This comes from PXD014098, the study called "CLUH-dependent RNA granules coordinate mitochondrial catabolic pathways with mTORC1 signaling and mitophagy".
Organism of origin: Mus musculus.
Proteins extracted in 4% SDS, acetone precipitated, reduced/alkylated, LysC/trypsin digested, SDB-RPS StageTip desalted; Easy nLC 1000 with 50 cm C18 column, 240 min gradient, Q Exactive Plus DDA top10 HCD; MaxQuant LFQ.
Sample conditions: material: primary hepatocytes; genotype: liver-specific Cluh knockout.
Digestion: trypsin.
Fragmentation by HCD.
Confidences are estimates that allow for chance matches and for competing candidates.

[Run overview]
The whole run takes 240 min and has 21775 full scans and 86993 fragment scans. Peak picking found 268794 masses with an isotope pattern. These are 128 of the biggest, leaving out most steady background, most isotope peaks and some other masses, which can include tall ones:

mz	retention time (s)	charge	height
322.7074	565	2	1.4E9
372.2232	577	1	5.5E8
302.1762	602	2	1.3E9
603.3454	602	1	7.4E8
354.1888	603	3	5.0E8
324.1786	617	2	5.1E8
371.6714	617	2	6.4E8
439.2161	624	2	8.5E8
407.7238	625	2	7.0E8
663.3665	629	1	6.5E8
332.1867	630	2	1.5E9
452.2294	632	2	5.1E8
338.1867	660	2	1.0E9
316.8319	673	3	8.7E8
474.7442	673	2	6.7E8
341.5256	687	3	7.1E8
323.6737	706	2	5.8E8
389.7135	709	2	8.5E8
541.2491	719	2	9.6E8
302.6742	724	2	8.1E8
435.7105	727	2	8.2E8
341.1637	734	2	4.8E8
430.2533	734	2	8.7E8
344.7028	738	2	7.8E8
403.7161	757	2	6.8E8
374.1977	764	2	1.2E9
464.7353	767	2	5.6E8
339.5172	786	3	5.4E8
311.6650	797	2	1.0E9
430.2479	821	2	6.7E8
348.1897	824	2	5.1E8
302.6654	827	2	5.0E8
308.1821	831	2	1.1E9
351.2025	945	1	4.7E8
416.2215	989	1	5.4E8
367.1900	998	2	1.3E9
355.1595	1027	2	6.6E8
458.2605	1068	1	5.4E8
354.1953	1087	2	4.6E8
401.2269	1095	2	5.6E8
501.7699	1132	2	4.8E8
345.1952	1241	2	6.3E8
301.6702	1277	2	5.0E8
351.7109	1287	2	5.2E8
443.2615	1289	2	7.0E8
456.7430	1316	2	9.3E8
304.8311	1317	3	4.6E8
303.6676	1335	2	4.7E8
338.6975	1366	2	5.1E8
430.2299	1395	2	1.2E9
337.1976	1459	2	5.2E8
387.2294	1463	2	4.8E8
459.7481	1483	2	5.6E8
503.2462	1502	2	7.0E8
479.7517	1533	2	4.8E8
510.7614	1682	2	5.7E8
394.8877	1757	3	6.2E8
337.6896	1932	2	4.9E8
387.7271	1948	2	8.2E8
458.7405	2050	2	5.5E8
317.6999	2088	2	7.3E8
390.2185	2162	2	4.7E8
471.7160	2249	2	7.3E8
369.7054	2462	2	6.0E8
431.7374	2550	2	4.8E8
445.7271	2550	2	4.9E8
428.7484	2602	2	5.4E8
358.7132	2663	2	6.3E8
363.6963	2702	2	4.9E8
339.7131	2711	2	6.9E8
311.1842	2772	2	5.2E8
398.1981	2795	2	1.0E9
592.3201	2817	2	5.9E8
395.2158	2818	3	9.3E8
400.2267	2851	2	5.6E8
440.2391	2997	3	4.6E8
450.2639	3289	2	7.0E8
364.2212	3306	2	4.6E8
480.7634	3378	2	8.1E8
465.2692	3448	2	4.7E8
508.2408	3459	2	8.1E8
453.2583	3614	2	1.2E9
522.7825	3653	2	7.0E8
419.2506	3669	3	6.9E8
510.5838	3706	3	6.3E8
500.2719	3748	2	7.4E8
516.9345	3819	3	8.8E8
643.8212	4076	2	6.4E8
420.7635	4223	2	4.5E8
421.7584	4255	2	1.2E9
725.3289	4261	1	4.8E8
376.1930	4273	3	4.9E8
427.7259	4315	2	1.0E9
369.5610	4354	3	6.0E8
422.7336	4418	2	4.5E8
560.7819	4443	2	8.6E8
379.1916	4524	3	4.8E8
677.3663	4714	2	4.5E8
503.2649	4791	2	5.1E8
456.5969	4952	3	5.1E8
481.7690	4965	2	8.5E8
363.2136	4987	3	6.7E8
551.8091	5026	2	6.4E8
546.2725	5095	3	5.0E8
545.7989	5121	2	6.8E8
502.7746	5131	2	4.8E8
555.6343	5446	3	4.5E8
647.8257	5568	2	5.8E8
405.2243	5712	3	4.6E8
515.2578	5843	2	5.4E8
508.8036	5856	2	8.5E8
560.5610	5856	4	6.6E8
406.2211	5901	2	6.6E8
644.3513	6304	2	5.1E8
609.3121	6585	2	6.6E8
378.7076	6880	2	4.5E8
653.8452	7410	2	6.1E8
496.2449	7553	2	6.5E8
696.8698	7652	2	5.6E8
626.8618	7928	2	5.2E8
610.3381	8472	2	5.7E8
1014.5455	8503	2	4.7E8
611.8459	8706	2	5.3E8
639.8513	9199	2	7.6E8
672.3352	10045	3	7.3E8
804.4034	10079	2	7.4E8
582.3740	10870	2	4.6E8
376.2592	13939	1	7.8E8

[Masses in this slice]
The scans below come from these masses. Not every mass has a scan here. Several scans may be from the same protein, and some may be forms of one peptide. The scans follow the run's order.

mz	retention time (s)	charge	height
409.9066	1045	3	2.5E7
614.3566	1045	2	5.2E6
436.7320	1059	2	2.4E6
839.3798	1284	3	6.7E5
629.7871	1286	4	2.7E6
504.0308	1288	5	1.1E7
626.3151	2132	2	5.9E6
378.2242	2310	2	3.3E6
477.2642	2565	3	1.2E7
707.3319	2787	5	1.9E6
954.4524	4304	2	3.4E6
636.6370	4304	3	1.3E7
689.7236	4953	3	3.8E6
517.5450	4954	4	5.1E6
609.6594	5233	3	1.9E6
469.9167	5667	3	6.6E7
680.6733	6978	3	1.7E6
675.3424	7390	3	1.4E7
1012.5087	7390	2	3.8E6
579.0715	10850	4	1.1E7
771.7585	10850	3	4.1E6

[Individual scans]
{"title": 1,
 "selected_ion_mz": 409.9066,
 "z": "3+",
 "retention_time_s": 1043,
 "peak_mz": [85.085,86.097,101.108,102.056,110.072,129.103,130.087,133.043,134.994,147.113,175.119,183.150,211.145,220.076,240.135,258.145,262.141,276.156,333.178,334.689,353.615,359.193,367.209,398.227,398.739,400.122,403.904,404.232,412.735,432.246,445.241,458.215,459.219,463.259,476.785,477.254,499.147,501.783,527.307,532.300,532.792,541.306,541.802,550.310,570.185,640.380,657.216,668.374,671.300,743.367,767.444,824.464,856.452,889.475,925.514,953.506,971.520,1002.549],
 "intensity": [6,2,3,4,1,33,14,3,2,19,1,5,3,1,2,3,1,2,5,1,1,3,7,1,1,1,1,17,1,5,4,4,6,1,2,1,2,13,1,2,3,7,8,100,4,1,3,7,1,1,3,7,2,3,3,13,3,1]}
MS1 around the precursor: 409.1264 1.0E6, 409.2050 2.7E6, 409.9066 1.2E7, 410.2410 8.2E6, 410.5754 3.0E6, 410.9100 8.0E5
Peak annotations:
550.310 → y10++
129.103 → y1-H2O
147.113 → y1
404.232 → parent-NH3+++
130.087 → y1-NH3
501.783 → y9++
541.802 → y10-NH3++
367.209 → y10+++
541.306 → b10++
668.374 → internal PLTRAE
432.246 → y4
183.150 → internal PL-CO
333.178 → y3
445.241 → y8++
102.056 → immonium E
532.792 → b10-NH3++
889.475 → y8
211.145 → internal PL
258.145 → y2-H2O
101.108 → a1
276.156 → y2
476.785 → b9++
532.300 → b10-H2O++
86.097 → immonium L/I
403.904 → parent-H2O+++
398.739 → b7++
Putative peptide: KPLTRAEVGEK (very high)
Protein: Lamina-associated polypeptide 2, isoforms beta/delta/epsilon/gamma (Tmpo, Q61029)

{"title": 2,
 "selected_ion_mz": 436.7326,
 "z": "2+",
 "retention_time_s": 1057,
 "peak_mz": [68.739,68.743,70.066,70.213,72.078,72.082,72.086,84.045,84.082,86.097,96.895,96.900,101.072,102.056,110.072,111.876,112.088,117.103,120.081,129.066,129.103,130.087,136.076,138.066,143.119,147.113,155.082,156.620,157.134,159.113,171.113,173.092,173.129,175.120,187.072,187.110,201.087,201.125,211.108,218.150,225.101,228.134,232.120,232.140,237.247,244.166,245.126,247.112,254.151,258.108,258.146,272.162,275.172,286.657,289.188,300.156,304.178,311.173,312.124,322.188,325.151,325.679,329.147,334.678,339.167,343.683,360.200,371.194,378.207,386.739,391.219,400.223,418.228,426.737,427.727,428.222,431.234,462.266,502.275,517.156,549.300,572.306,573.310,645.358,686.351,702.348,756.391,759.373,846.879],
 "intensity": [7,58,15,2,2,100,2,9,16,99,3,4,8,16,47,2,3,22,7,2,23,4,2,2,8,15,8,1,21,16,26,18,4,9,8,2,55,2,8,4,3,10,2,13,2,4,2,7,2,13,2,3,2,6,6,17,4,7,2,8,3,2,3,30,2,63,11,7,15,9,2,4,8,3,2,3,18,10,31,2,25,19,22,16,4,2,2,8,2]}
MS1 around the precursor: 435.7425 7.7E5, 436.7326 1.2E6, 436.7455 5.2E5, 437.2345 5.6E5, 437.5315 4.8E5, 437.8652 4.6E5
Peak annotations:
86.097 → immonium L/I
502.275 → y5
171.113 → b2
573.310 → y6
431.234 → y4
300.156 → b3
102.056 → immonium E
232.140 → y2
258.108 → internal GEA
360.200 → y3
84.045 → immonium E-H2O
175.120 → y1
101.072 → immonium Q
143.119 → a2
759.373 → y8
371.194 → b4
272.162 → a3
428.222 → parent-NH3++
112.088 → immonium R-NH3
329.147 → internal GEAA
702.348 → y7
427.727 → parent-H2O++
Putative peptide: LGEAAAQGR (very high)
Protein: Glutaminase liver isoform, mitochondrial (Gls2, Q571F8)

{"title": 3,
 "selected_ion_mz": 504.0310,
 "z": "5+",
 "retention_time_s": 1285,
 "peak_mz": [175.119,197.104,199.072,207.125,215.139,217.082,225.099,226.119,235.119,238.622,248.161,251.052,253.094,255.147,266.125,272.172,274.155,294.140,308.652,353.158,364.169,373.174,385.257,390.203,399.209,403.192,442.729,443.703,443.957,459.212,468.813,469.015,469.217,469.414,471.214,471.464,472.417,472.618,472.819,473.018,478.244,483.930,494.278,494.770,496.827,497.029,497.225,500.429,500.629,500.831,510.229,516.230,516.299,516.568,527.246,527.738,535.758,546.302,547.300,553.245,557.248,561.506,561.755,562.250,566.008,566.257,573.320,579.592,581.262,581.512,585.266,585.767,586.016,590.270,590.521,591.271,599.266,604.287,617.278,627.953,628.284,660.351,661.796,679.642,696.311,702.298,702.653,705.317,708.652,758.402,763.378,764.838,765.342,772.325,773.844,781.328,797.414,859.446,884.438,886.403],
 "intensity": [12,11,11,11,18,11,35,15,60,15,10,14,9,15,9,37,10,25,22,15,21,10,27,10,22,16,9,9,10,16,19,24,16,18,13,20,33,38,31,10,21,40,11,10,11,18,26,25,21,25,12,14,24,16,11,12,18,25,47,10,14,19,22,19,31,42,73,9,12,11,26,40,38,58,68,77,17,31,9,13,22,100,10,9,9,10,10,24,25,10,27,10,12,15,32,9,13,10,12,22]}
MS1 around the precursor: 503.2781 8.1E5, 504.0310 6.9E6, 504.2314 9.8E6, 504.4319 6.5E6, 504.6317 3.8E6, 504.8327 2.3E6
Peak annotations:
660.351 → y6
591.271 → y16+++
573.320 → y5
472.618 → y21^5 13C
272.172 → y2
472.417 → y21^5
773.844 → y14++
472.819 → y21^5 13C2
604.287 → y11++
385.257 → y3
708.652 → y19+++
500.429 → parent-H2O^5
500.831 → parent-NH3^5 13C
705.317 → y13++
516.299 → y4
399.209 → y7++
886.403 → y16++
500.629 → parent-NH3^5
364.169 → b7-H2O++
478.244 → y9++
535.758 → y10++
599.266 → b6-H2O
403.192 → y11+++
516.568 → y14+++ 13C
459.212 → internal PHSH
255.147 → y2-NH3
772.325 → b14-H2O++
353.158 → internal SHQ
516.230 → y14+++
797.414 → y7
884.438 → y8
765.342 → y14-H2O++ 13C
175.119 → y1
527.246 → y10-NH3++
702.298 → internal PQHSDH
473.018 → y21^5 13C3
764.838 → y14-H2O++
373.174 → b7++
390.203 → y7-H2O++
661.796 → y12++
442.729 → y8++
696.311 → y13-H2O++
679.642 → y18+++
781.328 → b14++
617.278 → b6
Putative peptide: GTPHSHQPQHSDHDASHSGMLPR (very high)
Protein: Glutaminase liver isoform, mitochondrial (Gls2, Q571F8)

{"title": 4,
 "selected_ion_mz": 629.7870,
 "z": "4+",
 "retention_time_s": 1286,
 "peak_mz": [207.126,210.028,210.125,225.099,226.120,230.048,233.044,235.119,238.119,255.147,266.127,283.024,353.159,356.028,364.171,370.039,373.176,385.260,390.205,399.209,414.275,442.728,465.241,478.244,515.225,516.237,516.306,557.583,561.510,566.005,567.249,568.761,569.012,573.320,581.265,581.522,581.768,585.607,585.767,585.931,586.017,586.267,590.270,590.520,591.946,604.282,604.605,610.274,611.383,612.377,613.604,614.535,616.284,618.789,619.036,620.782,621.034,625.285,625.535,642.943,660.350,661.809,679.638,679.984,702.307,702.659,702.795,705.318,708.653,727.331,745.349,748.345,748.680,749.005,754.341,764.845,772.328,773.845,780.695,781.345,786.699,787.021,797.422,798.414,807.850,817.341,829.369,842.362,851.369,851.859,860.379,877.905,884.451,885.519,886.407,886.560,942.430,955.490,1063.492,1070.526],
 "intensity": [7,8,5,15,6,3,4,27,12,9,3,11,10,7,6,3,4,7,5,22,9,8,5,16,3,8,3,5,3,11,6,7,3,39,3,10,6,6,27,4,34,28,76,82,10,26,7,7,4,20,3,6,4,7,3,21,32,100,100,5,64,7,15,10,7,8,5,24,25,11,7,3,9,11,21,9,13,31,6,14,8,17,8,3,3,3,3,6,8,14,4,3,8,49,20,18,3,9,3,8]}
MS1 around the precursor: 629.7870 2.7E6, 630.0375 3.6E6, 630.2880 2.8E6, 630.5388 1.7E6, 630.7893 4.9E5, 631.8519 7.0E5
The same neutral mass as scan 3, at another charge and at about the same time. Shared peaks include scan 3's y11++, y12++, y13++, y14++, y14+++, y16++, y18+++ and y19+++.
Peak annotations:
625.535 → parent-NH3++++
625.285 → parent-H2O++++
660.350 → y6
573.320 → y5
773.845 → y14++
235.119 → internal PH
604.282 → y11++
708.653 → y19+++
705.318 → y13++
399.209 → y7++
754.341 → y20+++
886.407 → y16++
478.244 → y9++
225.099 → internal HS
679.638 → y18+++
781.345 → b14++
851.859 → b16-NH3++
772.328 → b14-H2O++
238.119 → b3-H2O
727.331 → b7-H2O
749.005 → b21+++
353.159 → internal SHQ
255.147 → y2-NH3
955.490 → y9
764.845 → y14-H2O++
797.422 → y7
442.728 → y8++
884.451 → y8
516.237 → y14+++
851.369 → b16-H2O++
1070.526 → y10
786.699 → y21+++
661.809 → y12++
385.260 → y3
207.126 → internal PH-CO
702.307 → internal PQHSDH
745.349 → b7
364.171 → b7-H2O++
226.120 → internal QP
390.205 → y7-H2O++
373.176 → b7++
860.379 → b16++
516.306 → y4
807.850 → b15-H2O++
266.127 → internal HQ
877.905 → y16-NH3++
829.369 → y15-NH3++
Putative peptide: GTPHSHQPQHSDHDASHSGMLPR (very high)
Protein: Glutaminase liver isoform, mitochondrial (Gls2, Q571F8)

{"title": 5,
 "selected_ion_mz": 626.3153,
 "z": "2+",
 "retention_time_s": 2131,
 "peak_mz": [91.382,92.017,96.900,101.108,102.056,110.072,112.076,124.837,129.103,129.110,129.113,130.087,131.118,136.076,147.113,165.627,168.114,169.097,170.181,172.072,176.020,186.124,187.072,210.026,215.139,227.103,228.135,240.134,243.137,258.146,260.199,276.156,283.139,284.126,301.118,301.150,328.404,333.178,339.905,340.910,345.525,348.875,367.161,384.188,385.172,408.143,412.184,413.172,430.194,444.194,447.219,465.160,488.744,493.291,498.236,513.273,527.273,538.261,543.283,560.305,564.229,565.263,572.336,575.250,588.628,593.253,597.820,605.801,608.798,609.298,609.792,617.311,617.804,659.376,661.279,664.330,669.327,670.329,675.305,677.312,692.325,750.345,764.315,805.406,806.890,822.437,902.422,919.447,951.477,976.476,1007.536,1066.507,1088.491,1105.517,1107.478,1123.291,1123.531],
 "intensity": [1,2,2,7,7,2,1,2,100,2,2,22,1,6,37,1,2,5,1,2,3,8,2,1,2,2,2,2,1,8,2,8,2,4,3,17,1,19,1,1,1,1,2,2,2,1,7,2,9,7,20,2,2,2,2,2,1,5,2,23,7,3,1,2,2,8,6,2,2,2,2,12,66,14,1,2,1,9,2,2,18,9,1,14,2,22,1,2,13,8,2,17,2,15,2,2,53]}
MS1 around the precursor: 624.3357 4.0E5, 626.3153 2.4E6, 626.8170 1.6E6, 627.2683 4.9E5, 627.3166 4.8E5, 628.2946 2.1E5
Peak annotations:
129.103 → y1-H2O
617.804 → parent-NH3++
1123.531 → y11
147.113 → y1
130.087 → y1-NH3
301.150 → b3
1066.507 → y10
1105.517 → b11
951.477 → y9
617.311 → parent-H2O++
258.146 → internal SGL
186.124 → b2
102.056 → immonium E
101.108 → a1
169.097 → b2-NH3
284.126 → b3-NH3
1088.491 → b11-NH3
240.134 → internal SGL-H2O
260.199 → y2
283.139 → b3-H2O
168.114 → b2-H2O
Putative peptide: KGDGFVDESGLK (moderate)
Protein: Selenoprotein V (Selenov, A0ACD6B597), if the peptide is right

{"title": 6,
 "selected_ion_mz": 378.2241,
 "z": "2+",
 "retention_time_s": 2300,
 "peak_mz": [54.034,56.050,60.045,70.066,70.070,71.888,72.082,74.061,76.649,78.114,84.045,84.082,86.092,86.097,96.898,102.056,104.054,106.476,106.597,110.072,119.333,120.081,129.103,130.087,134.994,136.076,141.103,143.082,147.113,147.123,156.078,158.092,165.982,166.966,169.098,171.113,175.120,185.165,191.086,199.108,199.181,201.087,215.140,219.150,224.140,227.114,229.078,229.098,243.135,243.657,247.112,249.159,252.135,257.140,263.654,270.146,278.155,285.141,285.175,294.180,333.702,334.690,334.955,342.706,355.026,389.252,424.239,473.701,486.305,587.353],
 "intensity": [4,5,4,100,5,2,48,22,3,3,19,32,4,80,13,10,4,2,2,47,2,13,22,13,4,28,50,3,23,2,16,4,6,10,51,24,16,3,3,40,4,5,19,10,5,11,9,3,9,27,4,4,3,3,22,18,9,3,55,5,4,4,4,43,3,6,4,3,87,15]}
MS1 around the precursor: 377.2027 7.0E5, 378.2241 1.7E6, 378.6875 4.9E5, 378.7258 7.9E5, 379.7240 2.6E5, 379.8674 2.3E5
Peak annotations: no ion series assigned
Putative peptide: unidentified

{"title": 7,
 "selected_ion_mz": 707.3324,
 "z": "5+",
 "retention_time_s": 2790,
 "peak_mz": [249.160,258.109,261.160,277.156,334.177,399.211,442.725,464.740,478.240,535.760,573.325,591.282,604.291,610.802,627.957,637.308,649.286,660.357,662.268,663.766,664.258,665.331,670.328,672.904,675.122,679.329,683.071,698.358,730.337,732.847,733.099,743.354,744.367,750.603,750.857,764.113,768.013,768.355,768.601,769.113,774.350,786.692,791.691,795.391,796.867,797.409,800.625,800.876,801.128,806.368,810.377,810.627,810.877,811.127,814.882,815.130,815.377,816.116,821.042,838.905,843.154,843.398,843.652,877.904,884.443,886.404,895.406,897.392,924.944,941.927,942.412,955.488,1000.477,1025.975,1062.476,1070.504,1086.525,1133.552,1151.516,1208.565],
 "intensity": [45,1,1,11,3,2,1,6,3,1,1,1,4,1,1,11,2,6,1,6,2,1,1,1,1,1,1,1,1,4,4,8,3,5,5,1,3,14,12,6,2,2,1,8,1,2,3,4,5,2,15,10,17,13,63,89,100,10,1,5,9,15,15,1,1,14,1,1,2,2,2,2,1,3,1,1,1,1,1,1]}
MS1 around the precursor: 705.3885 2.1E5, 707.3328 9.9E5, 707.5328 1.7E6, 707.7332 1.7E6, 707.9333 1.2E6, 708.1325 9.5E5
Compared with scan 4, the neutral mass is about 1016.51 Da heavier. The peaks in common include scan 4's y8, y8++, y9, y9++, y10, y11++, y16++ and y21+++.
Peak annotations:
249.160 → a2
843.398 → b9-H2O
886.404 → y16++
277.156 → b2
660.357 → y6
604.291 → y11++
334.177 → b3
478.240 → y9++
399.211 → y7++
955.488 → y9
941.927 → y17-NH3++
786.692 → y21+++
797.409 → y7
442.725 → y8++
884.443 → y8
573.325 → y5
1062.476 → y19++
1000.477 → y28+++
1070.504 → y10
535.760 → y10++
Putative peptide: YLGEAAAQGRGTPHSHQPQHSDHDASHSGMLPR (high)
Protein: Glutaminase liver isoform, mitochondrial (Gls2, Q571F8)

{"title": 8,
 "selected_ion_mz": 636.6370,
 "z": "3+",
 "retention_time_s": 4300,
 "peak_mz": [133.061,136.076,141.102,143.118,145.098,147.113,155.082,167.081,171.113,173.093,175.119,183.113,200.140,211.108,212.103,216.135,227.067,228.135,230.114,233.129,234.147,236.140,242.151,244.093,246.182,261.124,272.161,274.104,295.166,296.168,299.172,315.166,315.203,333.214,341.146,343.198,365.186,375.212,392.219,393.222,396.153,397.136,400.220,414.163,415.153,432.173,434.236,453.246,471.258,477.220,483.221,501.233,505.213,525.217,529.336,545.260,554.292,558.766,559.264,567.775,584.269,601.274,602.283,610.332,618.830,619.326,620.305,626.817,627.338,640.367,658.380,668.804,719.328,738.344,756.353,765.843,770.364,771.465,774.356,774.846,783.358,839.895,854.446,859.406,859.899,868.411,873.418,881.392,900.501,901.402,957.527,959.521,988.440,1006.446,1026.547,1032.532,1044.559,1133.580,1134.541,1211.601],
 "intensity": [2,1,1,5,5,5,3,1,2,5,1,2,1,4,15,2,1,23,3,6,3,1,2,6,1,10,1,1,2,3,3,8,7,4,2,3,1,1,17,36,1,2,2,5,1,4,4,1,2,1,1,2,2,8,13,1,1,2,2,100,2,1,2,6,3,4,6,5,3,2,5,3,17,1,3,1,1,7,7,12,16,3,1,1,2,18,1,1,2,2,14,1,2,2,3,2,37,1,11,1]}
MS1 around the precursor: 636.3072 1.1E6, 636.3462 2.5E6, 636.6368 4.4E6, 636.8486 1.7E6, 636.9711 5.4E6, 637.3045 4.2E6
Peak annotations:
567.775 → y9++
868.411 → y15++
719.328 → y12++
783.358 → y13++
212.103 → b3-H2O
774.846 → y13-NH3++
1134.541 → y9
525.217 → y4
315.203 → a4
244.093 → internal QD
610.332 → internal PRLQD
173.093 → b2
145.098 → a2
147.113 → y1
143.118 → internal GL-CO
432.173 → internal QTSD
155.082 → b2-H2O
230.114 → b3
839.895 → y14++
668.804 → y11++
343.198 → b4
756.353 → b8-H2O
234.147 → y2
299.172 → internal GLQ
171.113 → internal GL
400.220 → internal TGLQ
859.899 → y15-NH3++
559.264 → y9-NH3++
558.766 → y9-H2O++
216.135 → y2-H2O
242.151 → internal LQ
471.258 → b5
770.364 → internal PRLQDC(+57.02)
365.186 → y3
272.161 → internal TGL
554.292 → b6-H2O
453.246 → b5-H2O
881.392 → y7
859.406 → y15-H2O++
Putative peptide: ATGLQTSDPRLQDC(+57.02)MSK (very high)
Protein: Glutaminase liver isoform, mitochondrial (Gls2, Q571F8)

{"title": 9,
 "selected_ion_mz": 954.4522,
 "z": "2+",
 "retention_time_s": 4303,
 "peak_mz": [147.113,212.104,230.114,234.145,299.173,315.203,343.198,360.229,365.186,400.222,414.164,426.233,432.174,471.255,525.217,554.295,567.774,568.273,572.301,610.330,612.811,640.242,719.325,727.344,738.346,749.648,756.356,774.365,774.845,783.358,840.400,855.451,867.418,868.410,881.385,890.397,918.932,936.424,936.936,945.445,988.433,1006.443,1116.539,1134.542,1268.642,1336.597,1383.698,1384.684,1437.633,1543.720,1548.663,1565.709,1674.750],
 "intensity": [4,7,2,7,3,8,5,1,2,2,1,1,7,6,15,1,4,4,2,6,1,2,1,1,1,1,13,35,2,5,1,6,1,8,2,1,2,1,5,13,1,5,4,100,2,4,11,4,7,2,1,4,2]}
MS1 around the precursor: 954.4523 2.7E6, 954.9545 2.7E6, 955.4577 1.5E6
The same neutral mass as scan 8, in a different charge state and at about the same time. Shared peaks include that scan's y3, y4, y7, y9, y9++, y12++, y13++ and y15++.
Peak annotations:
1134.542 → y9
774.365 → b8
525.217 → y4
945.445 → parent-H2O++
756.356 → b8-H2O
1383.698 → b13
315.203 → a4
868.410 → y15++
212.104 → b3-H2O
234.145 → y2
1437.633 → y12
432.174 → internal QTSD
471.255 → b5
610.330 → internal PRLQD
783.358 → y13++
343.198 → b4
568.273 → y9++ 13C
1116.539 → y9-H2O
1565.709 → y13
1336.597 → y11
147.113 → y1
567.774 → y9++
299.173 → internal GLQ
1674.750 → b15
918.932 → y16++
640.242 → y5
1543.720 → b14
572.301 → b6
774.845 → y13-NH3++
365.186 → y3
230.114 → b3
881.385 → y7
400.222 → internal TGLQ
554.295 → b6-H2O
1548.663 → y13-NH3
719.325 → y12++
Putative peptide: ATGLQTSDPRLQDC(+57.02)MSK (very high)
Protein: Glutaminase liver isoform, mitochondrial (Gls2, Q571F8)

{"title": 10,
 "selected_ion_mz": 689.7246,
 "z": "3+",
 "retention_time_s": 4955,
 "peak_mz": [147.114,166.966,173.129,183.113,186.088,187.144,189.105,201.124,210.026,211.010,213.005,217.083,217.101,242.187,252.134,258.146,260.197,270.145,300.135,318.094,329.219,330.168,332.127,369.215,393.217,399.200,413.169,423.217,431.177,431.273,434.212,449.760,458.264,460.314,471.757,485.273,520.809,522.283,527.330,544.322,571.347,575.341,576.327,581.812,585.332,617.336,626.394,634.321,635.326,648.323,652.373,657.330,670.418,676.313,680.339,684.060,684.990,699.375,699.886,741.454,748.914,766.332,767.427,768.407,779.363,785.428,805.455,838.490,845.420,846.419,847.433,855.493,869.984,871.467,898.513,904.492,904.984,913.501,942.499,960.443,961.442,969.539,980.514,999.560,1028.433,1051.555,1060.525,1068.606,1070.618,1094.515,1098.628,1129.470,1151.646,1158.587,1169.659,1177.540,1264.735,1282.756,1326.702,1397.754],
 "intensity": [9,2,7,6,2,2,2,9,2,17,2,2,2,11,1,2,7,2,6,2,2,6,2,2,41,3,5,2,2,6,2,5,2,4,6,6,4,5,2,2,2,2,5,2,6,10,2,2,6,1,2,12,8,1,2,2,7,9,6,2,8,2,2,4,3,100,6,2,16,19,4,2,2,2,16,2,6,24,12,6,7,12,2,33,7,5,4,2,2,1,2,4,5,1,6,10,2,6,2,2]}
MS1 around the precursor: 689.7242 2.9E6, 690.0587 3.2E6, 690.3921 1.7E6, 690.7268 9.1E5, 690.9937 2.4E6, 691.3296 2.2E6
Peak annotations:
785.428 → y7
393.217 → y7++
999.560 → y9
913.501 → y17++
898.513 → y8
969.539 → b9
242.187 → b2
617.336 → y5
201.124 → internal VT
699.375 → y13++
147.114 → y1
670.418 → b6
748.914 → y14++
173.129 → internal VT-CO
431.273 → y3
1169.659 → b11
485.273 → b9++
330.168 → internal SEL
805.455 → y15++
904.984 → y17-NH3++
585.332 → b11++
1282.756 → b12
183.113 → internal VT-H2O
576.327 → b11-H2O++
449.760 → y8++
1151.646 → b11-H2O
768.407 → y7-NH3
399.200 → internal VANN
217.083 → internal SE
741.454 → b7
571.347 → b5
904.492 → y17-H2O++
869.984 → y16++
1068.606 → b10
186.088 → internal AN
1098.628 → y10
1326.702 → y12
458.264 → b4
329.219 → b3
1264.735 → b12-H2O
767.427 → y7-H2O
1397.754 → y13
855.493 → b8
Putative peptide: LKSELVANNVTLPAGEQRK (very high)
Protein: Lamina-associated polypeptide 2, isoforms beta/delta/epsilon/gamma (Tmpo, Q61029)

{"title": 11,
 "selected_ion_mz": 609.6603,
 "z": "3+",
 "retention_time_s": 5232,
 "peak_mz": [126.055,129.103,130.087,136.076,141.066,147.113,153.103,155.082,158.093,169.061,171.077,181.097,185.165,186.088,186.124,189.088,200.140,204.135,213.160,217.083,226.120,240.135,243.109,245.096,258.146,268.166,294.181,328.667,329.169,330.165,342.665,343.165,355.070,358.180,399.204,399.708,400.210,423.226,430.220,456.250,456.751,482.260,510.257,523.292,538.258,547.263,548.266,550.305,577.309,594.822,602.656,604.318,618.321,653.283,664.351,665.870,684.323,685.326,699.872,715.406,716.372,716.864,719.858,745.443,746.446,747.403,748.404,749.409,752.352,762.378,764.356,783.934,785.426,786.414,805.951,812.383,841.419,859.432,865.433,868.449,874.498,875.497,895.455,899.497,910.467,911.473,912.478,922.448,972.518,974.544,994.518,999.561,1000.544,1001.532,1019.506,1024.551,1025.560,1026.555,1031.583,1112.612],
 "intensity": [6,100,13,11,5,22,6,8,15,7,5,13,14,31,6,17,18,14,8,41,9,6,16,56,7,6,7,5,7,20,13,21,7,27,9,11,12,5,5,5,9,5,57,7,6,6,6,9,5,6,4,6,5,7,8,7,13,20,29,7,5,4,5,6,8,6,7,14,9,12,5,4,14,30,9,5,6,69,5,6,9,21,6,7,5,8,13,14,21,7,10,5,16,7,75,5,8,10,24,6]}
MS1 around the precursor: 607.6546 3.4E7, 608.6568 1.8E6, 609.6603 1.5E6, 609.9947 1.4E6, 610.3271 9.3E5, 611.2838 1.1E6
Peak annotations:
129.103 → y1-H2O
217.083 → b2
786.414 → y7
699.872 → y13++
147.113 → y1
330.165 → b3
189.088 → a2
1000.544 → y9
749.409 → y14++
130.087 → y1-NH3
550.305 → y10++
805.951 → y15++
664.351 → y12++
899.497 → y8
910.467 → b9-H2O
482.260 → b5-H2O
618.321 → y5
Putative peptide: SELVANNVTLPAGEQ(+0.98)RK (high)
Protein: Lamina-associated polypeptide 2, isoforms beta/delta/epsilon/gamma (Tmpo, Q61029)

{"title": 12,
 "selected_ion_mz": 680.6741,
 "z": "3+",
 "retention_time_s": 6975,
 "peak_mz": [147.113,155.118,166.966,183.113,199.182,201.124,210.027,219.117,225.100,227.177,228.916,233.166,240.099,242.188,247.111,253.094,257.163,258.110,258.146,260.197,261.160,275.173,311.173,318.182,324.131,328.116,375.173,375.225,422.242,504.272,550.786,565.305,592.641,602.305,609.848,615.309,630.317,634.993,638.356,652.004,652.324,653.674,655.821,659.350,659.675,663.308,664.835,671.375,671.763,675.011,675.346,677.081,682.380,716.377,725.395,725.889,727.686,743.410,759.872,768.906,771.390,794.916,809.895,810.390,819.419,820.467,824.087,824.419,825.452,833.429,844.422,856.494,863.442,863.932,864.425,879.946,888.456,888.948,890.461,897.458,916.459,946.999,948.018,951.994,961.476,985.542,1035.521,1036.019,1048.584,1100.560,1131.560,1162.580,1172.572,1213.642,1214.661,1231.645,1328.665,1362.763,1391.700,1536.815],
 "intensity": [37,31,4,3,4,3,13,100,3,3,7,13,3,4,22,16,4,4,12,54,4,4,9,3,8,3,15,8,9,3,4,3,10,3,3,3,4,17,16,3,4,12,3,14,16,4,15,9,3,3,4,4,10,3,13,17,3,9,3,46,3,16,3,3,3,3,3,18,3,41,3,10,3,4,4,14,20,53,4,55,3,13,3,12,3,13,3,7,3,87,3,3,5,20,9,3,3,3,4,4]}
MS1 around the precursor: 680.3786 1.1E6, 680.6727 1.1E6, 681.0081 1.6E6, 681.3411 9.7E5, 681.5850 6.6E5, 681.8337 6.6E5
Peak annotations:
219.117 → a2
897.458 → y16++
888.948 → y16-NH3++
768.906 → y14++
833.429 → y15++
147.113 → y1
247.111 → b2
888.456 → y16-H2O++
824.419 → y15-H2O++
638.356 → y11++
375.173 → b3
233.166 → internal LF-CO
725.395 → y13++
946.999 → y17++
258.146 → y2-NH3
311.173 → b3-CH4SO
422.242 → y3
275.173 → y2
199.182 → internal LL-CO
261.160 → internal LF
258.110 → internal QE
675.346 → parent-NH3+++ 13C
257.163 → y2-H2O
1536.815 → y14
1362.763 → y12
820.467 → y6
183.113 → b2-CH4SO
810.390 → b15++ 13C
1048.584 → y8
609.848 → y10++
809.895 → b15++
675.011 → parent-NH3+++
227.177 → internal LL
716.377 → y13-H2O++
240.099 → internal QE-H2O
Putative peptide: M(+15.99)VQESSSGGLLDRELFQK (very high)
Protein: Glutaminase liver isoform, mitochondrial (Gls2, Q571F8)
Likely also present: STIGRDLIEDLK/2 at m/z 680.38, with y2 260.197, y3 375.225, y4 504.272, b7 743.410, b8 856.494, b9 985.542, b10 1100.560, b11 1213.642

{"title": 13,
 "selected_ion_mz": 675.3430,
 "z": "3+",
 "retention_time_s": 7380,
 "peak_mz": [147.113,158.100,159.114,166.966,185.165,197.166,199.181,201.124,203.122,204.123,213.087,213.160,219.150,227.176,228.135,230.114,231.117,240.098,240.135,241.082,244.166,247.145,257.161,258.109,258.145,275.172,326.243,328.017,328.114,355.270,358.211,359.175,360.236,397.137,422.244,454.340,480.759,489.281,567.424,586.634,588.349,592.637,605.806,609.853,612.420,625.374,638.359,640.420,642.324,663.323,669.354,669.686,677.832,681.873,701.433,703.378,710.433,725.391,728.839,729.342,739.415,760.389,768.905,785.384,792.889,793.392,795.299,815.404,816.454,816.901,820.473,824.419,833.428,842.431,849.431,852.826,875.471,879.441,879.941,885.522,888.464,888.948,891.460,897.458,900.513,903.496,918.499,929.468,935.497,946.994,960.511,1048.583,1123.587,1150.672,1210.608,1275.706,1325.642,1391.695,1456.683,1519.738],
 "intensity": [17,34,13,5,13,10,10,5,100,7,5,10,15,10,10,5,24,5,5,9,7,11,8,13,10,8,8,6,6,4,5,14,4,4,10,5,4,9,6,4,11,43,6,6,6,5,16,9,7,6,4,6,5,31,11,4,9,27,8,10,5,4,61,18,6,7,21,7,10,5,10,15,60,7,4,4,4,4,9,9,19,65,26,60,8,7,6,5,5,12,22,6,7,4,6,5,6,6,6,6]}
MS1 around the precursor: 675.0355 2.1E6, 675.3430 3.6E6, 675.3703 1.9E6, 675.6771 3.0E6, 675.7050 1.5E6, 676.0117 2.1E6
Relative to scan 12, the neutral mass is about 15.99 Da lighter. Shared peaks include scan 12's y8, y10++, y11++, y13++, y14++, y15++, y16++ and y17++. Moved by the same mass: scan 12's b2 to 231.117, b3 to 359.175.
Peak annotations:
203.122 → a2
888.948 → y16-NH3++
768.905 → y14++
833.428 → y15++
897.458 → y16++
681.873 → y12++
725.391 → y13++
231.117 → b2
147.113 → y1
638.359 → y11++
824.419 → y15-H2O++
359.175 → b3
258.109 → internal QE
946.994 → y17++
199.181 → internal LL-CO
258.145 → y2-NH3
228.135 → internal VQ
820.473 → y6
422.244 → y3
227.176 → internal LL
275.172 → y2
257.161 → y2-H2O
793.392 → b15-H2O++ 13C
204.123 → a2 13C
1048.583 → y8
792.889 → b15-H2O++
609.853 → y10++
230.114 → internal QE-CO
935.497 → y7
240.098 → internal QE-H2O
1275.706 → y11
760.389 → y14-NH3++
Putative peptide: MVQESSSGGLLDRELFQK (very high)
Protein: Glutaminase liver isoform, mitochondrial (Gls2, Q571F8)

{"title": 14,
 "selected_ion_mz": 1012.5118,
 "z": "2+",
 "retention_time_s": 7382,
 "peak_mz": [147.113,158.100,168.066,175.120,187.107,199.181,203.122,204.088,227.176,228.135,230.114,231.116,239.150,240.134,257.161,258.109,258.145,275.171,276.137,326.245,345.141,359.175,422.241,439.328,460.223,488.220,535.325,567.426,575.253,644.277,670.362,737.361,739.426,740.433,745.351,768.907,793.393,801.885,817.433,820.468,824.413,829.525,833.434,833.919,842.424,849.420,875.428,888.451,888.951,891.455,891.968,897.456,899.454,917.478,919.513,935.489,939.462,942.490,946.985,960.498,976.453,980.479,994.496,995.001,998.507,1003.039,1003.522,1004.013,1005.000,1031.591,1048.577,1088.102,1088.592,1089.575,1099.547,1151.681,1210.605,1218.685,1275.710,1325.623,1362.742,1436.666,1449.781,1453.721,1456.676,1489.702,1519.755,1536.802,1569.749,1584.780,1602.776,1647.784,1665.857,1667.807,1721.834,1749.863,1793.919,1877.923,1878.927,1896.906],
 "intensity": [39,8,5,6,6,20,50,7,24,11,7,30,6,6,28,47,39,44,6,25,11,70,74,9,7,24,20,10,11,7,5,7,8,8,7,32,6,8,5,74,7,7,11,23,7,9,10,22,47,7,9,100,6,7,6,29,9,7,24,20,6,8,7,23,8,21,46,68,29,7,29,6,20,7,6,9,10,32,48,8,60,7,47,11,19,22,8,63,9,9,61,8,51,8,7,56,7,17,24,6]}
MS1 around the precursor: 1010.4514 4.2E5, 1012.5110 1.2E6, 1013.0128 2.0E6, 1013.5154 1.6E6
The same neutral mass as scan 13, at another charge and at about the same time. The peaks in common include scan 13's y6, y7, y8, y11, y14++, y15++, y16++ and y17++.
Peak annotations:
897.456 → y16++
820.468 → y6
422.241 → y3
359.175 → b3
1004.013 → parent-NH3++
1536.802 → y14
1602.776 → b15
1362.742 → y12
1749.863 → b16
1665.857 → y15
203.122 → a2
1275.710 → y11
888.951 → y16-NH3++
258.109 → internal QE
1449.781 → y13
1003.522 → parent-H2O++
275.171 → y2
147.113 → y1
258.145 → y2-NH3
768.907 → y14++
1218.685 → y10
231.116 → b2
1048.577 → y8
935.489 → y7
257.161 → y2-H2O
488.220 → b4
1878.927 → b17 13C
946.985 → y17++
227.176 → internal LL
1489.702 → b14
888.451 → y16-H2O++
535.325 → y4
199.181 → internal LL-CO
1877.923 → b17
228.135 → internal VQ
575.253 → b5
345.141 → internal QES
833.434 → y15++
875.428 → b16++
939.462 → b17++
1584.780 → b15-H2O
1519.755 → y14-NH3
801.885 → b15++
1793.919 → y16
644.277 → b6-H2O
917.478 → y7-H2O
824.413 → y15-H2O++
745.351 → b14++
460.223 → a4
230.114 → internal QE-CO
793.393 → b15-NH3++
976.453 → b10
276.137 → internal FQ
Putative peptide: MVQESSSGGLLDRELFQK (very high)
Protein: Glutaminase liver isoform, mitochondrial (Gls2, Q571F8)

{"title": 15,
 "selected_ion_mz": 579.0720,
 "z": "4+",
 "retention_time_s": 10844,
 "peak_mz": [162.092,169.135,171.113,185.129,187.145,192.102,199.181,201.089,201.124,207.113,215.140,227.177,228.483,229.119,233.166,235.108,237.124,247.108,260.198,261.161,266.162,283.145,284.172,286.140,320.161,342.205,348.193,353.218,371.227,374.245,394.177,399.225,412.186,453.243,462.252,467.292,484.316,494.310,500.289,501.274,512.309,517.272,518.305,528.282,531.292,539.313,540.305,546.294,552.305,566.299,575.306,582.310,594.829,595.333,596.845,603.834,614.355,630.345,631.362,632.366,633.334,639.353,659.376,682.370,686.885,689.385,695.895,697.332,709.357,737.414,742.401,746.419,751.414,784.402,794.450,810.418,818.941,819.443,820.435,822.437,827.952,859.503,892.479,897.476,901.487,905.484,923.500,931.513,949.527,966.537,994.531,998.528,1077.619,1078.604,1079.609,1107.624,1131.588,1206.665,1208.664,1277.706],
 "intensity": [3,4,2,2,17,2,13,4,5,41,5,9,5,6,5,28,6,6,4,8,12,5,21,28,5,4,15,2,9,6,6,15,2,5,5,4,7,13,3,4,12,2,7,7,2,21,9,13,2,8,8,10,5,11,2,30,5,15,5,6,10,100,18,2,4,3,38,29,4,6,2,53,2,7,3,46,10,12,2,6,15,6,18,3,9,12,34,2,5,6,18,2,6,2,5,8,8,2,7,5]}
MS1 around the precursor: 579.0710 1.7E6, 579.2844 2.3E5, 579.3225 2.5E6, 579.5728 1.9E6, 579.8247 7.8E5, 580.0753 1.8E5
Peak annotations:
639.353 → y11++
746.419 → y13++
695.895 → y12++
603.834 → y10++
286.140 → b3
539.313 → y9++
284.172 → y2
659.376 → b6
892.479 → y15-H2O++
187.145 → internal TI-CO
827.952 → y14++
399.225 → b4
630.345 → y11-H2O++
494.310 → y4
199.181 → internal LL-CO
512.309 → b5
905.484 → b8-H2O
819.443 → y14-NH3++
266.162 → y2-H2O
818.941 → y14-H2O++
371.227 → a4
227.177 → internal LL
901.487 → y15++
261.161 → internal LF
484.316 → a5
822.437 → b7
737.414 → y13-H2O++
1077.619 → y9
394.177 → internal FYT-H2O
229.119 → internal DL
374.245 → internal LLF
233.166 → internal LF-CO
201.124 → internal DL-CO
215.140 → internal TI
594.829 → y10-H2O++
1277.706 → y11
686.885 → y12-H2O++
342.205 → internal DLL
201.089 → internal AE
794.450 → a7
412.186 → internal FYT
171.113 → b2
1206.665 → y10
185.129 → internal IA
552.305 → y14+++
Putative peptide: LGDLLFYTIAEGQERIPIHK (very high)
Protein: Glutaminase liver isoform, mitochondrial (Gls2, Q571F8)

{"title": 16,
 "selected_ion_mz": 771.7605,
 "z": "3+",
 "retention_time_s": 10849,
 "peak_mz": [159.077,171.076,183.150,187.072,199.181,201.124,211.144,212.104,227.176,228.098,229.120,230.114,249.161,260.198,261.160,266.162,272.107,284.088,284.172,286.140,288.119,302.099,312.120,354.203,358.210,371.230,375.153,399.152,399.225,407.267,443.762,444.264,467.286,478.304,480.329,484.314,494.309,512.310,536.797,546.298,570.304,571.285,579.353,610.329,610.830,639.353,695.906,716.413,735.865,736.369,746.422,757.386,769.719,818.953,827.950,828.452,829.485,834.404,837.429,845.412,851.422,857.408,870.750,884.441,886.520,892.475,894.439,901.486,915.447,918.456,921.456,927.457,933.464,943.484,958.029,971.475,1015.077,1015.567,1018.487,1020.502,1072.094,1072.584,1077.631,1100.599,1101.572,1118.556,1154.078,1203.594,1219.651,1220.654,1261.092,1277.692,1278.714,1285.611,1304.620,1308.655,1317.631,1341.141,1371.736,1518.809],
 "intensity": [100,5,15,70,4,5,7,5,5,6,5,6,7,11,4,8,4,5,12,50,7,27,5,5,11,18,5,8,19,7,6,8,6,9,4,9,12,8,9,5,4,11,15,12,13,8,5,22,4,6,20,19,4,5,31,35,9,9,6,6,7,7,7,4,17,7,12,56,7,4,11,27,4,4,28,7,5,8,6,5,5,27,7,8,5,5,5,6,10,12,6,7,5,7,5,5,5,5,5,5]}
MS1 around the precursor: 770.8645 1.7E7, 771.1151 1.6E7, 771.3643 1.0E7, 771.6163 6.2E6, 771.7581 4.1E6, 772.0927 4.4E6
The same neutral mass as scan 15, in a different charge state and at about the same time. Recurring here: that scan's y4, y9, y11, y11++, y12++, y13++, y14++ and y15++.
Peak annotations:
901.486 → y15++
286.140 → b3
828.452 → y14++ 13C
827.950 → y14++
958.029 → y16++
746.422 → y13++
399.225 → b4
371.230 → a4
494.309 → y4
284.172 → y2
484.314 → a5
1100.599 → y19++
1015.567 → b18++
639.353 → y11++
512.310 → b5
266.162 → y2-H2O
1077.631 → y9
892.475 → y15-H2O++
1277.692 → y11
695.906 → y12++
1072.094 → y18++
818.953 → y14-H2O++
480.329 → internal RIPI
Putative peptide: LGDLLFYTIAEGQERIPIHK (very high)
Protein: Glutaminase liver isoform, mitochondrial (Gls2, Q571F8)

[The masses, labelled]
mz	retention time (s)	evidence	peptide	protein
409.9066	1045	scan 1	KPLTRAEVGEK	Tmpo
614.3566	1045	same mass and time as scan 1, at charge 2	KPLTRAEVGEK	Tmpo
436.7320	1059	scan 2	LGEAAAQGR	Gls2
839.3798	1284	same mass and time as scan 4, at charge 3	GTPHSHQPQHSDHDASHSGMLPR	Gls2
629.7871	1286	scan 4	GTPHSHQPQHSDHDASHSGMLPR	Gls2
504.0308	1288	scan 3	GTPHSHQPQHSDHDASHSGMLPR	Gls2
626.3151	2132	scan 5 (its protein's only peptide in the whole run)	KGDGFVDESGLK (uncertain)	Selenov, if the peptide is right (rests on one peptide)
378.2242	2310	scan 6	unlabelled	-
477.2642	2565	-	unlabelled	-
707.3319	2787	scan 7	YLGEAAAQGRGTPHSHQPQHSDHDASHSGMLPR	Gls2
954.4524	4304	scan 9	ATGLQTSDPRLQDC(+57.02)MSK	Gls2
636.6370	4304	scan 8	ATGLQTSDPRLQDC(+57.02)MSK	Gls2
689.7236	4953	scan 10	LKSELVANNVTLPAGEQRK	Tmpo
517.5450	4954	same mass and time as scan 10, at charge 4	LKSELVANNVTLPAGEQRK	Tmpo
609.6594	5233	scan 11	SELVANNVTLPAGEQ(+0.98)RK	Tmpo
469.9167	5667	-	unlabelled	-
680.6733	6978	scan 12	M(+15.99)VQESSSGGLLDRELFQK	Gls2
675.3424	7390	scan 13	MVQESSSGGLLDRELFQK	Gls2
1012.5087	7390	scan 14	MVQESSSGGLLDRELFQK	Gls2
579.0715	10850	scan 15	LGDLLFYTIAEGQERIPIHK	Gls2
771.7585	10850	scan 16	LGDLLFYTIAEGQERIPIHK	Gls2

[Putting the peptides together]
- Scans 1, 10 and 11: 3 peptides of Lamina-associated polypeptide 2, isoforms beta/delta/epsilon/gamma (Tmpo, Q61029). These scans cover residues 16-34 and 323-333 of its 452 residues.
- Scans 2, 3, 4, 7, 8, 9, 12, 13, 14, 15 and 16: 6 peptides of Glutaminase liver isoform, mitochondrial (Gls2, Q571F8). These scans cover residues 39-91, 98-114 and 118-135 of its 602 residues.